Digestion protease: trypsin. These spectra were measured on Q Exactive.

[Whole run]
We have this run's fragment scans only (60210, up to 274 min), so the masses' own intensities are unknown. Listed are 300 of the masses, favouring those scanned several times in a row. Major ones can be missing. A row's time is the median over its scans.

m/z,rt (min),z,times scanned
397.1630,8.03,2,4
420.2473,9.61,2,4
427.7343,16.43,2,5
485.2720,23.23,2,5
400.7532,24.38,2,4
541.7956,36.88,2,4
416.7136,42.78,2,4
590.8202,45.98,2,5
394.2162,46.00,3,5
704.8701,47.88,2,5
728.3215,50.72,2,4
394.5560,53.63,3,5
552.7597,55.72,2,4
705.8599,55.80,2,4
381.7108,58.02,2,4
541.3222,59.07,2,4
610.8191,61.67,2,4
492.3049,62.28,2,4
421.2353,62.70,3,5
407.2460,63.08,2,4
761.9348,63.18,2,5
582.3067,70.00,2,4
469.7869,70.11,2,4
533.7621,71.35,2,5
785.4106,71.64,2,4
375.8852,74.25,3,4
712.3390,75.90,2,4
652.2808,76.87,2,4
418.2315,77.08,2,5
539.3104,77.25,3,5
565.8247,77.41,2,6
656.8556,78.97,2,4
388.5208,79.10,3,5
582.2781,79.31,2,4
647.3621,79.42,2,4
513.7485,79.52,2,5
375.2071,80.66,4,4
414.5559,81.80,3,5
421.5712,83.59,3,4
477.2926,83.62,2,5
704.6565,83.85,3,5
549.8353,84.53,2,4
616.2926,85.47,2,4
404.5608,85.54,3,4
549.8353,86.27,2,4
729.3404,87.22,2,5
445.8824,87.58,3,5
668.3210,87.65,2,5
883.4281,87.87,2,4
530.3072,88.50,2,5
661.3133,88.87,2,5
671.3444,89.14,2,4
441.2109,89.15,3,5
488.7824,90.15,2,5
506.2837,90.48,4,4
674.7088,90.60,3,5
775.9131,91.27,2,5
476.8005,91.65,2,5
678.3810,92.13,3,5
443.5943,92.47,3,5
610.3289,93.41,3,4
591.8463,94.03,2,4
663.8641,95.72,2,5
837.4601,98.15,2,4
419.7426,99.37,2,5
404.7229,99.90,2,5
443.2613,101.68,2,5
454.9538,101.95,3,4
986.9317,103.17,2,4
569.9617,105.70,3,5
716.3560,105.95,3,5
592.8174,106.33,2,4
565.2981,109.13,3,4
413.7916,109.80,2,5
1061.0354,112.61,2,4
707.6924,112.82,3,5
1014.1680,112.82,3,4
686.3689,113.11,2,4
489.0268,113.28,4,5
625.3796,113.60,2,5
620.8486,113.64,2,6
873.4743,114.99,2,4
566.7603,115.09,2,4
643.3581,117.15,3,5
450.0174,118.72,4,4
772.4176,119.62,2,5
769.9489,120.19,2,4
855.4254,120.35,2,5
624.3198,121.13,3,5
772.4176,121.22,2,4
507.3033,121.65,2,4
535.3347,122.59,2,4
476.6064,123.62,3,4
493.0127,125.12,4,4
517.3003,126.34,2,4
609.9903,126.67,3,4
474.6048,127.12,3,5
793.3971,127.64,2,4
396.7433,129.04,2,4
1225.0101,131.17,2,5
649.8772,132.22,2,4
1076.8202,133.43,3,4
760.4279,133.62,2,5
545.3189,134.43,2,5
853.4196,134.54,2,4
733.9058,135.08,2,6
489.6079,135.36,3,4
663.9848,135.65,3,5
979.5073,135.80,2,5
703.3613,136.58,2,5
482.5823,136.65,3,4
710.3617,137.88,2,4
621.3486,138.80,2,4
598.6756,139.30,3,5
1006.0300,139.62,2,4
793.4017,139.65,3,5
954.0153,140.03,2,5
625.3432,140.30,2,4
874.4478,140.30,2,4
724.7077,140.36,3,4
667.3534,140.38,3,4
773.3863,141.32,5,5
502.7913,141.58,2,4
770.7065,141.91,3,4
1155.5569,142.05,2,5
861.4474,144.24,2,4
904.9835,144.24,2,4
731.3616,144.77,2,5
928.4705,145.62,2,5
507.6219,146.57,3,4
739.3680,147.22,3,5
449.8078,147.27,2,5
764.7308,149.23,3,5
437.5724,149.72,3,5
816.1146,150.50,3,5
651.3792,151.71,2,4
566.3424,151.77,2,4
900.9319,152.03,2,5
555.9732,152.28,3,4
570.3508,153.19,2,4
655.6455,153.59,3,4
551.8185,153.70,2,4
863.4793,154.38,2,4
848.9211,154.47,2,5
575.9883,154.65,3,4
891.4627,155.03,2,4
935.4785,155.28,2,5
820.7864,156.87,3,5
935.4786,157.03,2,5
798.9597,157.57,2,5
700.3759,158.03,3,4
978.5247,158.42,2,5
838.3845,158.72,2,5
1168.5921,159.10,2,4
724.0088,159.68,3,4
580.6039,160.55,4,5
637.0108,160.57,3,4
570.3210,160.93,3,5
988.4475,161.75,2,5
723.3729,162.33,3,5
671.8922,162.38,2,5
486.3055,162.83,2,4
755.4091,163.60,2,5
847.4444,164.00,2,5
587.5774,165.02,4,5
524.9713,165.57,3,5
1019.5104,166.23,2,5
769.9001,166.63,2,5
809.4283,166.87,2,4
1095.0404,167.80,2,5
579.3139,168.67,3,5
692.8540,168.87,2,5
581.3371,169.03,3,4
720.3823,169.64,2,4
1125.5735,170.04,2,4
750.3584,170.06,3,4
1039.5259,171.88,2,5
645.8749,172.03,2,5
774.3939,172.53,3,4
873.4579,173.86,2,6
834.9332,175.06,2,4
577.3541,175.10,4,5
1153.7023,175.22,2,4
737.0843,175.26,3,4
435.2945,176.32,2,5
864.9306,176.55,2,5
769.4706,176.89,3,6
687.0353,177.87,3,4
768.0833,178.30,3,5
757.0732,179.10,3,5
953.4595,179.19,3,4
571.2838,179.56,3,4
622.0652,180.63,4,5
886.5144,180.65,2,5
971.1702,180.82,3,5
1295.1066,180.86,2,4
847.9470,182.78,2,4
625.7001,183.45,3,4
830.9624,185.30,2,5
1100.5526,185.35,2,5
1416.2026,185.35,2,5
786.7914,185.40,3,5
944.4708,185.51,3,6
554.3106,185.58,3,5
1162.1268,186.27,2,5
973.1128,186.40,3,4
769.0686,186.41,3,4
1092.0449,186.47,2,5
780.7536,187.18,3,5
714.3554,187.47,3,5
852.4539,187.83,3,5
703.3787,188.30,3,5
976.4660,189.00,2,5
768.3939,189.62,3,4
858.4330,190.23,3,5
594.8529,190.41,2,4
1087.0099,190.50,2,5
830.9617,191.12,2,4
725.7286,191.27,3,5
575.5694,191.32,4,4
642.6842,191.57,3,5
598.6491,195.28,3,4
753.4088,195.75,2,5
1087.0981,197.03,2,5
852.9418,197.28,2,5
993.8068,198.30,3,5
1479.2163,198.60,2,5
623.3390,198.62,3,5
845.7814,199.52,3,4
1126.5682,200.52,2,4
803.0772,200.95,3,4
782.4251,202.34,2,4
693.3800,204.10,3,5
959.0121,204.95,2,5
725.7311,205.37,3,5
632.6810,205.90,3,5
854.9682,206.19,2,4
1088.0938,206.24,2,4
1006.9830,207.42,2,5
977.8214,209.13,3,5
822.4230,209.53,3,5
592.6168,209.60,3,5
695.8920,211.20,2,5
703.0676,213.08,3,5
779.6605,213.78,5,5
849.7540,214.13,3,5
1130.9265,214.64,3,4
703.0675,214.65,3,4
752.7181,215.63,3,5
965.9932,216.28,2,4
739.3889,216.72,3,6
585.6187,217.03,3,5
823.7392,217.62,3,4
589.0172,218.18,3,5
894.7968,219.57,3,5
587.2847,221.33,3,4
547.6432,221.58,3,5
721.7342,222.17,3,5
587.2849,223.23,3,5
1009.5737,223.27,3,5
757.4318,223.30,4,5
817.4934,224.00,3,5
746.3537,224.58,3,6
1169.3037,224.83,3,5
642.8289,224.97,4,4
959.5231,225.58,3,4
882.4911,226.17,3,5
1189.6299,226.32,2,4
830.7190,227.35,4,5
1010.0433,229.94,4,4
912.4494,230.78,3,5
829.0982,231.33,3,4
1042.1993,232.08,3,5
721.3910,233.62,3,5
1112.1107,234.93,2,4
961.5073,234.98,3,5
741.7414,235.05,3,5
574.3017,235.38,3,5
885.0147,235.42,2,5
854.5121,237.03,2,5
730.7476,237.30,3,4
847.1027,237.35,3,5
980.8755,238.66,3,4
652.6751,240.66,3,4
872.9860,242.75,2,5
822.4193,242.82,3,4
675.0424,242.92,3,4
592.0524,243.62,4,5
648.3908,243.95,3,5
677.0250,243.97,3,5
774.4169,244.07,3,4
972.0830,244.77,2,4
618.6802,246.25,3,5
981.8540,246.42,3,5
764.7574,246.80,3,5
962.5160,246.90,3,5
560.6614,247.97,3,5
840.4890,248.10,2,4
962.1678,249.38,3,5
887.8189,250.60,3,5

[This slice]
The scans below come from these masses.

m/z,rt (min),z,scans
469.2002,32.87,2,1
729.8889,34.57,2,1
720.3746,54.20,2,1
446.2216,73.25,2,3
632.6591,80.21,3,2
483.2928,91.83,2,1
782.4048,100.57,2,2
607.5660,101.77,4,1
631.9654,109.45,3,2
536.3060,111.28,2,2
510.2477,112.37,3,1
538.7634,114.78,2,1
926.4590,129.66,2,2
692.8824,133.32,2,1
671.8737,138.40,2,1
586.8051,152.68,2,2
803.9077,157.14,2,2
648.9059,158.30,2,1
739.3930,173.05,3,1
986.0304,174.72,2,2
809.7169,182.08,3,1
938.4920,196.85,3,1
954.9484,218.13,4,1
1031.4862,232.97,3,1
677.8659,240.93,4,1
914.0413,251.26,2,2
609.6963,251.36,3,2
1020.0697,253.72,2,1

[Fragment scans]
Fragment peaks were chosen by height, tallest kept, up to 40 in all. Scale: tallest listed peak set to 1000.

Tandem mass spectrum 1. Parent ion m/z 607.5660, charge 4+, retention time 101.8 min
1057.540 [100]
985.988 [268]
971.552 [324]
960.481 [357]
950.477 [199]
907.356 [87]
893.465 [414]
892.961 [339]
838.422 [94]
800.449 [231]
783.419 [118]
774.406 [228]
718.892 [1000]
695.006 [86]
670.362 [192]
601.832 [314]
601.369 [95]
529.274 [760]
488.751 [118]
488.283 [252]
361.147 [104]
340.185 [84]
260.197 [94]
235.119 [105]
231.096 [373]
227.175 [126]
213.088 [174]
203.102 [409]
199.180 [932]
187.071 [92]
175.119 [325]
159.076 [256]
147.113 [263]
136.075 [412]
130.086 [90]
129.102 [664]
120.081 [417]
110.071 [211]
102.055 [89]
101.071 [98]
Matched peaks: 175.12 (y1), 340.19 (y5++), 488.75 (y8++), 601.83 (y10++), 670.36 (y11++), 718.89 (y12++), 892.96 (y15++), 950.48 (y16++), 985.99 (y17++), 227.18 (b2), 774.41 (y13-NH3++), 199.18 (a2), 159.08 (internal AD-CO), 187.07 (internal AD), 203.10 (internal TE-CO), 213.09 (internal TE-H2O), 231.10 (internal TE), 235.12 (internal PH), 101.07 (imm. Q), 102.06 (imm. E), 110.07 (imm. H), 136.08 (imm. Y), 893.47 (y15++ iso1)
Assignment: LITEADGYQPHLIAPEQGYRR
Estimated probability: 99%

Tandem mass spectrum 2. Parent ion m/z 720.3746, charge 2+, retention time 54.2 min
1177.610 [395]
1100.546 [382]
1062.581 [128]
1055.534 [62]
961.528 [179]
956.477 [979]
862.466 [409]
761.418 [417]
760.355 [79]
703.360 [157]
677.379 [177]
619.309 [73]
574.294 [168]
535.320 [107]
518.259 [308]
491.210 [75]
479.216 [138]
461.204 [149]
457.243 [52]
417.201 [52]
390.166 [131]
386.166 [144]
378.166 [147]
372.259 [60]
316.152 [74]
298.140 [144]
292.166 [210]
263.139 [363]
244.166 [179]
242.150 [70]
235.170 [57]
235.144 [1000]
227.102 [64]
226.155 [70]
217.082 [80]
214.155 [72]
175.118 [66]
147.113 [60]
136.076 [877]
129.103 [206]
Matched peaks: 147.11 (y1), 244.17 (y2), 372.26 (y3), 535.32 (y4), 761.42 (y6), 862.47 (y7), 961.53 (y8), 1062.58 (y9), 1177.61 (y10), 263.14 (b2), 378.17 (b3), 479.22 (b4), 129.10 (y1-H2O), 226.16 (y2-H2O), 461.20 (b4-H2O), 235.14 (a2), 217.08 (internal DT), 227.10 (internal PQ(deam)), 292.17 (internal YK), 298.14 (internal VDT-H2O), 316.15 (internal VDT), 390.17 (internal PQ(deam)Y), 491.21 (internal TPQ(deam)Y), 518.26 (internal PQ(deam)YK), 136.08 (imm. Y)
Assignment: YVDTVTPQ(deam)YKPK
Estimated probability: 98%

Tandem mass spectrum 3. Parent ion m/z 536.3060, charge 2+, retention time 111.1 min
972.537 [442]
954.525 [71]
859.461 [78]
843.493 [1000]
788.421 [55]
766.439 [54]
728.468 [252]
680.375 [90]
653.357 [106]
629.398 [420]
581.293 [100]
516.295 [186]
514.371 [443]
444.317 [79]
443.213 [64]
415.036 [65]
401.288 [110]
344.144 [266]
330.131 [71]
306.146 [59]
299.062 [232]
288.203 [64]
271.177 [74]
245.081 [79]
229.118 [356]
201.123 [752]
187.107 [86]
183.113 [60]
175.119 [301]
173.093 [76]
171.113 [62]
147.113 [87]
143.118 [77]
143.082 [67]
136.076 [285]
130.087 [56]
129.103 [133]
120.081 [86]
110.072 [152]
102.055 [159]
Matched peaks: 175.12 (y1), 288.20 (y2), 401.29 (y3), 514.37 (y4), 629.40 (y5), 728.47 (y6), 843.49 (y7), 972.54 (y8), 229.12 (b2), 344.14 (b3), 443.21 (b4), 271.18 (y2-NH3), 954.53 (y8-H2O), 201.12 (a2), 330.13 (internal DVD), 102.06 (imm. E)
Assignment: VEDVDLLIR
Estimated probability: 99%

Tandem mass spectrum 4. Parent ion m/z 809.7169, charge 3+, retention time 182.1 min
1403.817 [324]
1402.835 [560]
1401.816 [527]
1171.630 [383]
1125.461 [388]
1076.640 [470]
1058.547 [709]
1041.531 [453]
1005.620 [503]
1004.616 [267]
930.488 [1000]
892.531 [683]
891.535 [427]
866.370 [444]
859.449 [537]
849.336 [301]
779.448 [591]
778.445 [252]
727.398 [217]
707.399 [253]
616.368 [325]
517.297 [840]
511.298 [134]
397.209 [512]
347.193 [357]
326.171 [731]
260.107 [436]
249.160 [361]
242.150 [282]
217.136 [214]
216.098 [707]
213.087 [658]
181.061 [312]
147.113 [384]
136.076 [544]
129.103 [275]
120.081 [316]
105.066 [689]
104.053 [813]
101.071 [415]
Matched peaks: 147.11 (y1), 347.19 (y3), 517.30 (y5), 616.37 (y6), 859.45 (y8), 930.49 (y9), 1058.55 (y10), 1171.63 (y11), 866.37 (b7), 1125.46 (b9), 129.10 (y1-H2O), 727.40 (y7-NH3), 849.34 (b7-NH3), 249.16 (a2), 242.15 (internal LQ), 260.11 (internal C(cam)V), 101.07 (imm. Q), 104.05 (imm. M), 136.08 (imm. Y)
Assignment: YLNSEC(cam)VMQMLQADQVGLAEK
Estimated probability: 99%

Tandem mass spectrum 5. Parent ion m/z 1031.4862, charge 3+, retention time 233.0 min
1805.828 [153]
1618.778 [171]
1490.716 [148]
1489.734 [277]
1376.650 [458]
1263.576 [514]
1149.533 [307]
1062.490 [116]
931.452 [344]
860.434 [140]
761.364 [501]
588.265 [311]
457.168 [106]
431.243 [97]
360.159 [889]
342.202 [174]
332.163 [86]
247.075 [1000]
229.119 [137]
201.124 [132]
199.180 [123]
Matched peaks: 431.24 (y3), 761.36 (y6), 860.43 (y7), 931.45 (y8), 1062.49 (y9), 1149.53 (y10), 1263.58 (y11), 1376.65 (y12), 1489.73 (y13), 1618.78 (y14), 247.08 (b2), 360.16 (b3), 588.27 (b5), 332.16 (a3), 201.12 (internal VT), 229.12 (internal DI), 342.20 (internal DII)
Assignment: MDIIDLEDETIDAEILNSMAVTNDHFK
Estimated probability: 99%

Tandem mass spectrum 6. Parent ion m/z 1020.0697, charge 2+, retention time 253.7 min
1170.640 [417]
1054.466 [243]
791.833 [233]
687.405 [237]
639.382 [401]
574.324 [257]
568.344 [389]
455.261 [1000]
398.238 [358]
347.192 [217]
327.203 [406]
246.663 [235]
Matched peaks: 347.19 (y3), 574.32 (y5), 687.41 (y6), 1170.64 (y11), 327.20 (b3), 398.24 (b4), 455.26 (b5), 568.34 (b6), 639.38 (b7)
Assignment: (carb)-IGLAGLAVMGQNLALNIAEK
Estimated probability: 40%
Not ruled out: other, probability 60%

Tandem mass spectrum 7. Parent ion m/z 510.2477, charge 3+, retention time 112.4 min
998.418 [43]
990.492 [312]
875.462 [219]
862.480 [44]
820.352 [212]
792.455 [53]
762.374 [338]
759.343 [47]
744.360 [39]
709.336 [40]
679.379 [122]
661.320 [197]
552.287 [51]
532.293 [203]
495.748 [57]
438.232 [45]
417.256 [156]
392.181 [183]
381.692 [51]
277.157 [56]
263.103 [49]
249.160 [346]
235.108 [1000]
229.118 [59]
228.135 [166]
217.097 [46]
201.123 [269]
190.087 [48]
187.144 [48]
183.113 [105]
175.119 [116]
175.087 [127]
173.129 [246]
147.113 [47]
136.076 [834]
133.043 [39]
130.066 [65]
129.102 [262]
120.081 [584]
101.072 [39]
Matched peaks: 147.11 (y1), 417.26 (y3), 661.32 (y5), 762.37 (y6), 381.69 (y6++), 875.46 (y7), 438.23 (y7++), 990.49 (y8), 495.75 (y8++), 552.29 (y9++), 263.10 (b2), 129.10 (y1-H2O), 744.36 (y6-H2O), 235.11 (a2), 201.12 (internal LD-CO), 229.12 (internal LD), 249.16 (internal YL-CO), 277.16 (internal YL), 392.18 (internal YLD), 120.08 (imm. F), 136.08 (imm. Y)
Assignment: DFYLDLTEDNRK
Estimated probability: 99%

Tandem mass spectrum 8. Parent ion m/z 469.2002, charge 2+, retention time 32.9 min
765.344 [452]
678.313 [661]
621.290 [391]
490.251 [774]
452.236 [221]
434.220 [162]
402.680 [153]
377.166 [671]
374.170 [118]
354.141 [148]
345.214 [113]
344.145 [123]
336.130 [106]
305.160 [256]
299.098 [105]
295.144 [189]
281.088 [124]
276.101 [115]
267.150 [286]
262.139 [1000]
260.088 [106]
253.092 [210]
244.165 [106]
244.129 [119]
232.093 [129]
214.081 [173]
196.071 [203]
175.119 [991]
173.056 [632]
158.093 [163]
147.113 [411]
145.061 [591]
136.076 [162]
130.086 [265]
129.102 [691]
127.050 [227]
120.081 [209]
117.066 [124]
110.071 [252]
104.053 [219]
Matched peaks: 147.11 (y1), 262.14 (y2), 377.17 (y3), 490.25 (y4), 621.29 (y5), 678.31 (y6), 765.34 (y7), 173.06 (b2), 260.09 (b3), 129.10 (y1-H2O), 130.09 (y1-NH3), 244.13 (y2-H2O), 374.17 (y7-H2O++), 402.68 (y8-H2O++), 299.10 (b4-H2O), 145.06 (a2), 232.09 (a3), 276.10 (internal SGM), 344.15 (internal IDD), 104.05 (imm. M)
Assignment: DGSGMIDDK
Estimated probability: 99%

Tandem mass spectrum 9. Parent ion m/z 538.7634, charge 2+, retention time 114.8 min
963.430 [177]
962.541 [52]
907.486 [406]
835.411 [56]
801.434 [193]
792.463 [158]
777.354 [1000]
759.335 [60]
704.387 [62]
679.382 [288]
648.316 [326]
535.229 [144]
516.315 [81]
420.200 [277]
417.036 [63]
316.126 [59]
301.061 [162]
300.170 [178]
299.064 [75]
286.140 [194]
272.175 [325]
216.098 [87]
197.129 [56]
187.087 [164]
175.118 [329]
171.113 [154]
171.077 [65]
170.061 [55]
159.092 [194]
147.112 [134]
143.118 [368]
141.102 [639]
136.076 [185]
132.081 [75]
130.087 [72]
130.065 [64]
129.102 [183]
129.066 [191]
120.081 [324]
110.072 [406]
Matched peaks: 175.12 (y1), 420.20 (y3), 535.23 (y4), 648.32 (y5), 777.35 (y6), 963.43 (y7), 300.17 (b2), 759.34 (y6-H2O), 272.18 (a2), 159.09 (imm. W)
Assignment: LWELDMNR
Estimated probability: 99%

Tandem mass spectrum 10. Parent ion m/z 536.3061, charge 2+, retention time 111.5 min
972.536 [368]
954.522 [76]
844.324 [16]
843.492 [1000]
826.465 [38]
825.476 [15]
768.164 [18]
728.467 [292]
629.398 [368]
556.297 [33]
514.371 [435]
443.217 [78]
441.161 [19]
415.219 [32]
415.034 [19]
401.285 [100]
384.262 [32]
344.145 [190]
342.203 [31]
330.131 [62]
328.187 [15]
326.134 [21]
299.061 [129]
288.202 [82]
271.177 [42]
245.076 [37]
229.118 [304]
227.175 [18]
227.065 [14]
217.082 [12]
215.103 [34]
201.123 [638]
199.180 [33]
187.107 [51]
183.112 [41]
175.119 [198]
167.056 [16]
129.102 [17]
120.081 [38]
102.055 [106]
Same precursor as scan 3 and at about the same time. Recurring here: scan 3's y1, y2, y3, y4, y5, y6, y7 and y8.
Matched peaks: 175.12 (y1), 288.20 (y2), 401.29 (y3), 514.37 (y4), 629.40 (y5), 728.47 (y6), 843.49 (y7), 972.54 (y8), 229.12 (b2), 344.15 (b3), 443.22 (b4), 271.18 (y2-NH3), 384.26 (y3-NH3), 825.48 (y7-H2O), 826.47 (y7-NH3), 954.52 (y8-H2O), 326.13 (b3-H2O), 201.12 (a2), 415.22 (a4), 187.11 (internal DV-CO), 199.18 (internal LL-CO), 215.10 (internal DV), 217.08 (internal ED-CO), 227.07 (internal ED-H2O), 227.18 (internal LL), 245.08 (internal ED), 328.19 (internal VDL), 330.13 (internal DVD), 342.20 (internal DLL), 102.06 (imm. E)
Assignment: VEDVDLLIR
Estimated probability: 99%

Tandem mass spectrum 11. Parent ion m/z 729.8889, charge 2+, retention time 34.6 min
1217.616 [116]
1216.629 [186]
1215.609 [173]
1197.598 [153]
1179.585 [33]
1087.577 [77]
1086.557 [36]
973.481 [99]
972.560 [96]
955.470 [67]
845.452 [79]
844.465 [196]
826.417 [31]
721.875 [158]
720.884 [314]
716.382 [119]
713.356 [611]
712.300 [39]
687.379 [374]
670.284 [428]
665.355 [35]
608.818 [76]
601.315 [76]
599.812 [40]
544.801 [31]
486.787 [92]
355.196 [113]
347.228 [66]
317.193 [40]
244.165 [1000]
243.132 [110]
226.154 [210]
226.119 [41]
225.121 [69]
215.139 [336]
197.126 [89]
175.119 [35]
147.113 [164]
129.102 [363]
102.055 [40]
Matched peaks: no ion series assigned
Assignment: unassigned

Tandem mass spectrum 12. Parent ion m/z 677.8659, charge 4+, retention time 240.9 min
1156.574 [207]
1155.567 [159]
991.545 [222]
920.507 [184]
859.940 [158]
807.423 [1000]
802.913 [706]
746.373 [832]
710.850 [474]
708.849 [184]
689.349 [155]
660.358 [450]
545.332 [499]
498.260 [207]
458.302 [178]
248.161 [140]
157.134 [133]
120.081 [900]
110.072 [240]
Matched peaks: 248.16 (y2), 458.30 (y4), 545.33 (y5), 660.36 (y6), 807.42 (y7), 920.51 (y8), 991.55 (y9), 1155.57 (b10), 710.85 (b12++), 746.37 (b13++), 802.91 (b14++), 110.07 (imm. H), 120.08 (imm. F), 1156.57 (b10 iso1)
Assignment: NPADYRPDIIHQALLAIFDSPLTK
Estimated probability: 90%

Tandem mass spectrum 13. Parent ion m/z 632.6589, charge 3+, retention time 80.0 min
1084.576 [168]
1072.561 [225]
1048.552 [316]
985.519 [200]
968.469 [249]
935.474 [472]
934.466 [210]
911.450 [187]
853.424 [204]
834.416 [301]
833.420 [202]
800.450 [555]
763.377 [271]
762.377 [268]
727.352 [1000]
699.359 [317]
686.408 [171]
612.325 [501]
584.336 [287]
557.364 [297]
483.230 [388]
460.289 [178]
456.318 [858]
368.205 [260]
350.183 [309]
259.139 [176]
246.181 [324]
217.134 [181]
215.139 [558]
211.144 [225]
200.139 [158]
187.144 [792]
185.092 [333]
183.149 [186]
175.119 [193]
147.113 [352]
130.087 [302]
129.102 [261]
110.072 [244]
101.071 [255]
Matched peaks: 147.11 (y1), 246.18 (y2), 456.32 (y4), 557.36 (y5), 686.41 (y6), 800.45 (y7), 1072.56 (y10), 483.23 (b4), 727.35 (b6), 129.10 (y1-H2O), 130.09 (y1-NH3), 185.09 (a2), 699.36 (a6), 183.15 (internal PL-CO), 211.14 (internal PL), 368.21 (internal PNR), 612.33 (internal PNRPF), 101.07 (imm. Q)
Assignment: DPNRPFPSGQNETPLVK
Estimated probability: 99%

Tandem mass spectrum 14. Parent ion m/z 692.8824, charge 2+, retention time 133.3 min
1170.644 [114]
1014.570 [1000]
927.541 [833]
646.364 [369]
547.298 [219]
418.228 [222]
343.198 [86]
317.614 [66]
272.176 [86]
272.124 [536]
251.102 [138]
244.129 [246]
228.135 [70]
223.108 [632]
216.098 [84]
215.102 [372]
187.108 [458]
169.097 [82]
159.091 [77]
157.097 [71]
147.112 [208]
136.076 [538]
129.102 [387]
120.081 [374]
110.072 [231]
Matched peaks: 547.30 (y5), 646.36 (y6), 927.54 (y9), 1014.57 (y10), 215.10 (b2), 272.12 (b3), 187.11 (a2), 244.13 (a3), 129.10 (internal VG-CO), 157.10 (internal VG), 169.10 (internal PA), 228.14 (internal VGA), 343.20 (internal VGVS), 120.08 (imm. F)
Assignment: DVGVSPAIVGAFPR
Estimated probability: 99%

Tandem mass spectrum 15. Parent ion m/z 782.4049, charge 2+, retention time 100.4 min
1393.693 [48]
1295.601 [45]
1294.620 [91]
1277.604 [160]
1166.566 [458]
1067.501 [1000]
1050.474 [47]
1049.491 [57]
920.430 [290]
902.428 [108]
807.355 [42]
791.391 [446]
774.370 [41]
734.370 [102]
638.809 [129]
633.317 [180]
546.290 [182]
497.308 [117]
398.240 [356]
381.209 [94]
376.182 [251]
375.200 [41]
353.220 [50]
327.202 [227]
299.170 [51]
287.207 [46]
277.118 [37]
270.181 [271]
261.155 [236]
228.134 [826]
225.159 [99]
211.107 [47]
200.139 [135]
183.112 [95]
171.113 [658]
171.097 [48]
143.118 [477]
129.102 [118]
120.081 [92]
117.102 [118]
Matched peaks: 261.16 (y2), 376.18 (y3), 546.29 (y5), 633.32 (y6), 734.37 (y7), 791.39 (y8), 920.43 (y9), 1067.50 (y10), 1166.57 (y11), 1294.62 (y12), 1393.69 (y13), 171.11 (b2), 270.18 (b3), 398.24 (b4), 497.31 (b5), 129.10 (y1-H2O), 774.37 (y8-NH3), 902.43 (y9-H2O), 1049.49 (y10-H2O), 1050.47 (y10-NH3), 1277.60 (y12-NH3), 638.81 (y12-H2O++), 381.21 (b4-NH3), 143.12 (a2), 200.14 (internal VQ-CO), 228.13 (internal VQ), 277.12 (internal FE), 327.20 (internal VVQ), 375.20 (internal QVF), 120.08 (imm. F)
Assignment: AVVQVFEGTSGIDNK
Estimated probability: 99%

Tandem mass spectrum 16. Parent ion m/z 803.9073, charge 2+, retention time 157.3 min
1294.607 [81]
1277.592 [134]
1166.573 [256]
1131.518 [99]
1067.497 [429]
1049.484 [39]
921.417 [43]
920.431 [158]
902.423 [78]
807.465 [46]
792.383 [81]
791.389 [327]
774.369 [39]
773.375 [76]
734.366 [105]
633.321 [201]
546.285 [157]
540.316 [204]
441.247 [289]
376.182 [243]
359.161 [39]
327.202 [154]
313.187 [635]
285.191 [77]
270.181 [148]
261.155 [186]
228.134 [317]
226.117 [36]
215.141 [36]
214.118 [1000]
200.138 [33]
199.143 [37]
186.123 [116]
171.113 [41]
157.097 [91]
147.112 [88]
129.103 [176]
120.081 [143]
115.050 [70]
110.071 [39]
Compared with scan 15, the neutral mass is about 43.00 Da heavier. Shared peaks include scan 15's y3, y5, y6, y7, y8, y9, y10 and y11. Moved by the same mass: that scan's b2 to 214.12, b3 to 313.19, b4 to 441.25, b5 to 540.32.
Matched peaks: 147.11 (y1), 261.16 (y2), 376.18 (y3), 546.29 (y5), 633.32 (y6), 734.37 (y7), 791.39 (y8), 920.43 (y9), 1067.50 (y10), 1166.57 (y11), 115.05 (b1), 214.12 (b2), 313.19 (b3), 441.25 (b4), 540.32 (b5), 129.10 (y1-H2O), 773.38 (y8-H2O), 774.37 (y8-NH3), 902.42 (y9-H2O), 1049.48 (y10-H2O), 1277.59 (y12-NH3), 186.12 (a2), 285.19 (a3), 171.11 (internal GI), 199.14 (internal VV), 200.14 (internal VQ-CO), 228.13 (internal VQ), 327.20 (internal VVQ), 120.08 (imm. F)
Assignment: (carb)-AVVQVFEGTSGIDNK
Estimated probability: 90%

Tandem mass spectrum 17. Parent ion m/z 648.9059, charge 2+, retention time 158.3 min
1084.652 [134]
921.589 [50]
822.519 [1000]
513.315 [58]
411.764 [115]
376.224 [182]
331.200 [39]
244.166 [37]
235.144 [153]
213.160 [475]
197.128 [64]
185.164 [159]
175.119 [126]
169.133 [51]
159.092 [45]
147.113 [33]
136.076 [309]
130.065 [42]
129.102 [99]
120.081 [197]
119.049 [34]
Matched peaks: 175.12 (y1), 513.32 (y5), 822.52 (y8), 411.76 (y8++), 921.59 (y9), 1084.65 (y10), 213.16 (b2), 376.22 (b3), 185.16 (a2), 169.13 (internal VP-CO), 197.13 (internal VP), 136.08 (imm. Y)
Assignment: LVYVPVLPGIAR
Estimated probability: 90%

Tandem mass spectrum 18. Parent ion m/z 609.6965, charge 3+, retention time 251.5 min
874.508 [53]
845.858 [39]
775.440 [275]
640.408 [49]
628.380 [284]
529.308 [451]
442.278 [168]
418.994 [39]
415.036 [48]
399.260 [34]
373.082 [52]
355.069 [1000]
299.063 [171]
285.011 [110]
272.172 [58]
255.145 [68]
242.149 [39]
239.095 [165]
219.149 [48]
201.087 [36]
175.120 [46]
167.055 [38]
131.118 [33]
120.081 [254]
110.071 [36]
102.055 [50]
Matched peaks: 175.12 (y1), 272.17 (y2), 442.28 (y4), 529.31 (y5), 628.38 (y6), 775.44 (y7), 874.51 (y8), 242.15 (b2), 640.41 (b6), 255.15 (y2-NH3), 201.09 (internal AE), 399.26 (internal TALL), 102.06 (imm. E), 120.08 (imm. F)
Assignment: LQTALLLAEVFVSGLPR
Estimated probability: 99%

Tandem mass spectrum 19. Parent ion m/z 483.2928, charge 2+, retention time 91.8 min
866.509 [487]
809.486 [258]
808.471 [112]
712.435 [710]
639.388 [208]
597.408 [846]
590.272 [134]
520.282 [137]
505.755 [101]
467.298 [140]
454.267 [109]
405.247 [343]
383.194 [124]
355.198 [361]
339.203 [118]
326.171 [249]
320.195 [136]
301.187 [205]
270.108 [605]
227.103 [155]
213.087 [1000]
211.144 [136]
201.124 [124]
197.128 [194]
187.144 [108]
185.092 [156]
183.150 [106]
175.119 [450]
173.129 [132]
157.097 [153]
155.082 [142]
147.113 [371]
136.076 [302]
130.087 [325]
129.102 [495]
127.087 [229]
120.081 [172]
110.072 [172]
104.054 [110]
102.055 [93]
Matched peaks: 175.12 (y1), 597.41 (y5), 712.44 (y6), 809.49 (y7), 405.25 (y7++), 866.51 (y8), 157.10 (b2), 467.30 (y4-NH3), 129.10 (a2), 270.11 (internal GPD), 326.17 (internal PDI), 383.19 (internal GPDI)
Assignment: VGPDIPIVR
Estimated probability: 99%

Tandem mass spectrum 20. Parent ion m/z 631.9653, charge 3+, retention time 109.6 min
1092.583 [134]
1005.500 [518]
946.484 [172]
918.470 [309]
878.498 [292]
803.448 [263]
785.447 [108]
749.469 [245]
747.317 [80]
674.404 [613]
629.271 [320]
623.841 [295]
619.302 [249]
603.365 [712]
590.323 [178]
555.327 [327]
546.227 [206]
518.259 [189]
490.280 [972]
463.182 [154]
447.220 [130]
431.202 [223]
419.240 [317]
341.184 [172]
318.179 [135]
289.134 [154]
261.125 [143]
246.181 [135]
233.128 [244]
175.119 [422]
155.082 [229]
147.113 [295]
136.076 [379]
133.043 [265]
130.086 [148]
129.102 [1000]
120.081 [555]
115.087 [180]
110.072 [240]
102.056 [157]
Matched peaks: 175.12 (y1), 419.24 (y3), 490.28 (y4), 603.37 (y5), 674.40 (y6), 803.45 (y7), 546.23 (b10++), 289.13 (y2-NH3), 102.06 (imm. E), 136.08 (imm. Y)
Assignment: CPGKDEPYSNEAIALMR
Estimated probability: 90%

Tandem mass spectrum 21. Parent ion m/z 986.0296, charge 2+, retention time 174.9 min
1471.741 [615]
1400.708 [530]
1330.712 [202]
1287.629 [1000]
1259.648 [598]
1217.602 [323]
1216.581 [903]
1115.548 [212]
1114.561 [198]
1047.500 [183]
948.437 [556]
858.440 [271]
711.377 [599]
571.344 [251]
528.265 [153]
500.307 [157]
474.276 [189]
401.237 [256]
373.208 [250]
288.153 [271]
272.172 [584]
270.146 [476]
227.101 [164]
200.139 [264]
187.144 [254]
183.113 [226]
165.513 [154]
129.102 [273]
Matched peaks: no ion series assigned
Assignment: not identified

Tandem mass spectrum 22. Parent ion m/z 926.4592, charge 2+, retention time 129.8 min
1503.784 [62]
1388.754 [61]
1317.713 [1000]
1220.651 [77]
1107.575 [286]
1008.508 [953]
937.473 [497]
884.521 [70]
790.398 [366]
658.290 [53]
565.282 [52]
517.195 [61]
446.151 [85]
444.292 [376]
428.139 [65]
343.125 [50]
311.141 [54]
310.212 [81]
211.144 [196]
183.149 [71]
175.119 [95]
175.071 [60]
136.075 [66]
Matched peaks: 175.12 (y1), 444.29 (y4), 790.40 (y8), 937.47 (y9), 1008.51 (y10), 1107.58 (y11), 1220.65 (y12), 1317.71 (y13), 1388.75 (y14), 1503.78 (y15), 175.07 (b2), 446.15 (b5-H2O), 517.20 (b6-H2O), 183.15 (internal PL-CO), 211.14 (internal PL), 310.21 (internal PLV)
Assignment: SSSSDAPLVAFGSSDGVIR
Estimated probability: 99%

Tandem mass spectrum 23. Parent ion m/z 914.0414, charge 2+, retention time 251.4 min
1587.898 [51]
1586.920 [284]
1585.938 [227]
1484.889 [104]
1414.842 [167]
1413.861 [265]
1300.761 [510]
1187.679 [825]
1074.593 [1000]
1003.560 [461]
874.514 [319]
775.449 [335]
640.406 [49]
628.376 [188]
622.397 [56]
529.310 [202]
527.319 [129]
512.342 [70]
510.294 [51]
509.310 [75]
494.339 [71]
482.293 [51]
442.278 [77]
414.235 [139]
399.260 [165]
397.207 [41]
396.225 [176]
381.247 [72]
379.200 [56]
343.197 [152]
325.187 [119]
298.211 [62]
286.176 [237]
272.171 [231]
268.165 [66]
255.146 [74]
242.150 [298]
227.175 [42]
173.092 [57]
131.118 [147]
Same neutral mass as scan 18, in a different charge state and at about the same time. The peaks in common include that scan's b2, b6, y2, y4, y5, y6, y7 and y8.
Matched peaks: 272.17 (y2), 442.28 (y4), 529.31 (y5), 628.38 (y6), 775.45 (y7), 874.51 (y8), 1003.56 (y9), 1074.59 (y10), 1187.68 (y11), 1300.76 (y12), 1413.86 (y13), 1484.89 (y14), 1585.94 (y15), 242.15 (b2), 343.20 (b3), 414.24 (b4), 527.32 (b5), 640.41 (b6), 255.15 (y2-NH3), 325.19 (b3-H2O), 396.23 (b4-H2O), 397.21 (b4-NH3), 509.31 (b5-H2O), 510.29 (b5-NH3), 622.40 (b6-H2O), 173.09 (internal TA), 227.18 (internal LL), 268.17 (internal GLP), 286.18 (internal TAL), 298.21 (internal ALL), 399.26 (internal TALL)
Assignment: LQTALLLAEVFVSGLPR
Estimated probability: 99%

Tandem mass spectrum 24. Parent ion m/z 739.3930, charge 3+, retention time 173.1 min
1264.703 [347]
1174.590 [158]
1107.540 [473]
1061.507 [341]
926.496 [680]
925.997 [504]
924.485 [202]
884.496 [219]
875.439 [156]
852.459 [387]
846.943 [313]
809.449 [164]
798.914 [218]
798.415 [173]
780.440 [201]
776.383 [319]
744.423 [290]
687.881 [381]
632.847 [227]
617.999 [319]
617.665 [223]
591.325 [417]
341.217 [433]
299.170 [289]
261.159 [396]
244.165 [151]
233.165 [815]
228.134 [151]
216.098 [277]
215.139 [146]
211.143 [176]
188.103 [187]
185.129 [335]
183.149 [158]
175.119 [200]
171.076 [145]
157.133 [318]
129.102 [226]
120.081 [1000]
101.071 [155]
Matched peaks: 175.12 (y1), 1107.54 (y11), 101.07 (a2), 120.08 (imm. F)
Assignment: GANVLAQTLLQPGASDLTGSFR
Estimated probability: 25%
Not ruled out: M(ox)ATTRGQLPVEDVLRVNGSR selected as M+1, probability 15%; other, probability 60%

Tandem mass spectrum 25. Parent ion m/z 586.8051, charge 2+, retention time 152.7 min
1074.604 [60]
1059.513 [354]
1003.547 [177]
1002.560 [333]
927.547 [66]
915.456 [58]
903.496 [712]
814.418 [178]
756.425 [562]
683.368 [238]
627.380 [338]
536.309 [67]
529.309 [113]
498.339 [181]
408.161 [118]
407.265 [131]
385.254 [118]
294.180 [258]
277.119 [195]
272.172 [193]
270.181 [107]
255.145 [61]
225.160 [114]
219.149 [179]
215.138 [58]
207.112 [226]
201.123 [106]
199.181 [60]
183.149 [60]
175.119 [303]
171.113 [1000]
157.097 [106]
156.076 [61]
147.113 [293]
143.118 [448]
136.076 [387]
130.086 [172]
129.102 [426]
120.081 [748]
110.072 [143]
Matched peaks: 147.11 (y1), 294.18 (y2), 407.27 (y3), 536.31 (y4), 683.37 (y5), 814.42 (y6), 915.46 (y7), 1059.51 (y9), 171.11 (b2), 129.10 (y1-H2O), 130.09 (y1-NH3), 143.12 (a2), 277.12 (internal FE), 408.16 (internal MFE), 120.08 (imm. F)
Assignment: IGSTMFEIFK
Estimated probability: 99%

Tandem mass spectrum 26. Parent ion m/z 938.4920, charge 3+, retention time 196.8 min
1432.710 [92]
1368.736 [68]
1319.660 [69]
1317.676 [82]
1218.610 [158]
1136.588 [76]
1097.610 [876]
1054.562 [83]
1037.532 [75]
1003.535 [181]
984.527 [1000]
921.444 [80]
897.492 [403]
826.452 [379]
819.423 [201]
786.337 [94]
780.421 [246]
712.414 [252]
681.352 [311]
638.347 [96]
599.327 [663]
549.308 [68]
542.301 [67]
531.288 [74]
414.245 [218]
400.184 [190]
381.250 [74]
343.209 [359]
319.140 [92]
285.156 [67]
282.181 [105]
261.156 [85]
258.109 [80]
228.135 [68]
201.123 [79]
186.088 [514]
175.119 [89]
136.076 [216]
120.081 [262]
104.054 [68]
Matched peaks: 175.12 (y1), 343.21 (y3), 414.25 (y4), 542.30 (y5), 599.33 (y6), 712.41 (y7), 826.45 (y8), 897.49 (y9), 984.53 (y10), 1097.61 (y11), 549.31 (y11++), 186.09 (b2), 285.16 (b3), 201.12 (internal LS), 228.14 (internal VQ), 258.11 (internal QE), 282.18 (internal PAL), 381.25 (internal PALV), 638.35 (internal PALVQE), 104.05 (imm. M), 120.08 (imm. F)
Assignment: ANVEPALVQEVFM(ox)GNVLSANLGQAPAR selected as M+2
Estimated probability: 80%
Not ruled out: other, probability 20%

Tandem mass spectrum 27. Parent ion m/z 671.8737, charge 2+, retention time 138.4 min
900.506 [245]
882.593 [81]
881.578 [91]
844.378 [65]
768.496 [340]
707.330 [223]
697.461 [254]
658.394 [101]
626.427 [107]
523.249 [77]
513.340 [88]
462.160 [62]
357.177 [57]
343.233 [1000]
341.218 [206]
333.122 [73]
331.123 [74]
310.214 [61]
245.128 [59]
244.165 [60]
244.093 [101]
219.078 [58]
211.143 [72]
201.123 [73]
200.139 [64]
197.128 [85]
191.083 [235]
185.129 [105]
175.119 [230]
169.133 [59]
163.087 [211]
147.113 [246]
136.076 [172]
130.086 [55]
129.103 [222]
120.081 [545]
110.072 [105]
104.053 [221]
Matched peaks: 147.11 (y1), 343.23 (y3), 513.34 (y5), 626.43 (y6), 697.46 (y7), 768.50 (y8), 881.58 (y9), 219.08 (b2), 333.12 (b3), 462.16 (b4), 129.10 (y1-H2O), 130.09 (y1-NH3), 191.08 (a2), 169.13 (internal PV-CO), 185.13 (internal LA), 197.13 (internal PV), 211.14 (internal IP), 244.09 (internal NE), 310.21 (internal IPV), 331.12 (internal SNE), 357.18 (internal NEL), 104.05 (imm. M)
Assignment: MSNELAALGIPVK
Estimated probability: 99%

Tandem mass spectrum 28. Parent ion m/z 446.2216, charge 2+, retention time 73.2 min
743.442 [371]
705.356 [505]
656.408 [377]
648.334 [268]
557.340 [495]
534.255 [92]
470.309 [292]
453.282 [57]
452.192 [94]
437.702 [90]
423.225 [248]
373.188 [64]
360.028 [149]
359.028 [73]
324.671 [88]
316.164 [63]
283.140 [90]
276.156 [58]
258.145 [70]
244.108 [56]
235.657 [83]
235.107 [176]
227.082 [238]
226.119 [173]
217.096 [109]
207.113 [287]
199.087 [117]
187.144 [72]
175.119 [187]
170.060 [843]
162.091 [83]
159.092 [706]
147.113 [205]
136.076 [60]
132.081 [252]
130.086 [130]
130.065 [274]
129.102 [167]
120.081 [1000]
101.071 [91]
Matched peaks: 147.11 (y1), 276.16 (y2), 423.23 (y3), 648.33 (y5), 324.67 (y5++), 705.36 (y6), 244.11 (b2), 129.10 (y1-H2O), 130.09 (y1-NH3), 258.15 (y2-H2O), 534.26 (y4-NH3), 452.19 (b4-NH3), 226.12 (internal PQ), 283.14 (internal GPQ), 373.19 (internal PQF), 101.07 (imm. Q), 120.08 (imm. F), 159.09 (imm. W)
Assignment: WGPQFEK
Estimated probability: 99%
Further peaks fit a co-eluting peptide: FSVSPVVR, 2+, precursor 445.76. Ions: 175.12 (y1), 235.11 (b2), 470.31 (y4), 557.34 (y5), 656.41 (y6), 743.44 (y7)

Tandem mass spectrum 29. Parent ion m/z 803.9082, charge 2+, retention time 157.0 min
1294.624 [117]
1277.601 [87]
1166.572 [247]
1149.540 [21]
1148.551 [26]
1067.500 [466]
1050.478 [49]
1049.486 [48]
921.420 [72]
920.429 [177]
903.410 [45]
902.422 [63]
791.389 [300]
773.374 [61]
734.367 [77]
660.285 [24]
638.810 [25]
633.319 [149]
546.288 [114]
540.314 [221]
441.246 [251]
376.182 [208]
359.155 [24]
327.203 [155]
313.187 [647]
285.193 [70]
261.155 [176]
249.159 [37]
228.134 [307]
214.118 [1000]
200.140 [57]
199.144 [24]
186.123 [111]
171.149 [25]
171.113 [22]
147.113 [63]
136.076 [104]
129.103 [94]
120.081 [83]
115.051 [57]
The same precursor as scan 16 and at about the same time. The peaks in common include scan 16's y3, y5, y6, y7, y8, y9, y10 and y11.
Matched peaks: 147.11 (y1), 261.16 (y2), 376.18 (y3), 546.29 (y5), 633.32 (y6), 734.37 (y7), 791.39 (y8), 920.43 (y9), 1067.50 (y10), 1166.57 (y11), 1294.62 (y12), 115.05 (b1), 214.12 (b2), 313.19 (b3), 441.25 (b4), 540.31 (b5), 129.10 (y1-H2O), 359.16 (y3-NH3), 773.37 (y8-H2O), 902.42 (y9-H2O), 903.41 (y9-NH3), 1049.49 (y10-H2O), 1050.48 (y10-NH3), 1148.55 (y11-H2O), 1149.54 (y11-NH3), 1277.60 (y12-NH3), 638.81 (y12-H2O++), 186.12 (a2), 285.19 (a3), 171.11 (internal GI), 171.15 (internal VV-CO), 199.14 (internal VV), 200.14 (internal VQ-CO), 228.13 (internal VQ), 327.20 (internal VVQ), 120.08 (imm. F)
Assignment: (carb)-AVVQVFEGTSGIDNK
Estimated probability: 90%

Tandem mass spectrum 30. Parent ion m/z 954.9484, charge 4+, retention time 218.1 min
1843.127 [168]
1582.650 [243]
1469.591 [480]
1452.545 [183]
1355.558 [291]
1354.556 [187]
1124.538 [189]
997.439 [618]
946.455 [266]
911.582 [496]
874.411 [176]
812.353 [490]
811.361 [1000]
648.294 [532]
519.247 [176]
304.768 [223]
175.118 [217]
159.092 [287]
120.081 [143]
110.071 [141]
Matched peaks: 175.12 (y1), 519.25 (y4), 648.29 (y5), 811.36 (y6), 997.44 (y7), 1354.56 (y11), 1469.59 (y12), 1582.65 (y13), 1452.55 (y12-NH3), 110.07 (imm. H), 159.09 (imm. W), 1355.56 (y11 iso1)
Assignment: AGAPVDQTIATLAAHLEQGDC(cam)IIDGGNEWYENTER selected as M+2
Estimated probability: 60%
Not ruled out: other, probability 40%

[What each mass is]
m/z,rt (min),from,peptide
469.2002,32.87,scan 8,DGSGMIDDK
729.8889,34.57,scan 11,unassigned
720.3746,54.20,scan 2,YVDTVTPQ(deam)YKPK
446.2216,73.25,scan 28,WGPQFEK
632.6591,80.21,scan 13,DPNRPFPSGQNETPLVK
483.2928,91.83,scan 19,VGPDIPIVR
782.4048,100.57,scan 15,AVVQVFEGTSGIDNK
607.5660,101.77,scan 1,LITEADGYQPHLIAPEQGYRR
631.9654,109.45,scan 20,CPGKDEPYSNEAIALMR
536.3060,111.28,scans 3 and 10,VEDVDLLIR
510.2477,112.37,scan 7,DFYLDLTEDNRK
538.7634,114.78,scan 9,LWELDMNR
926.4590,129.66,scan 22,SSSSDAPLVAFGSSDGVIR
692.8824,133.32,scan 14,DVGVSPAIVGAFPR
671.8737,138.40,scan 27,MSNELAALGIPVK
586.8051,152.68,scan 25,IGSTMFEIFK
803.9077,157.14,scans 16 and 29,(carb)-AVVQVFEGTSGIDNK
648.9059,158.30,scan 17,LVYVPVLPGIAR
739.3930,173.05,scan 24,GANVLAQTLLQPGASDLTGSFR (only a guess)
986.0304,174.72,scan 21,unassigned
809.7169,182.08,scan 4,YLNSEC(cam)VMQMLQADQVGLAEK
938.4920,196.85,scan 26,ANVEPALVQEVFM(ox)GNVLSANLGQAPAR selected as M+2 (uncertain)
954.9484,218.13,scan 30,AGAPVDQTIATLAAHLEQGDC(cam)IIDGGNEWYENTER selected as M+2 (uncertain)
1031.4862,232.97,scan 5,MDIIDLEDETIDAEILNSMAVTNDHFK
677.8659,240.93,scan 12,NPADYRPDIIHQALLAIFDSPLTK
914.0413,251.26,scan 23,LQTALLLAEVFVSGLPR
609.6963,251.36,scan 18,LQTALLLAEVFVSGLPR
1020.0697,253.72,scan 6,(carb)-IGLAGLAVMGQNLALNIAEK (only a guess)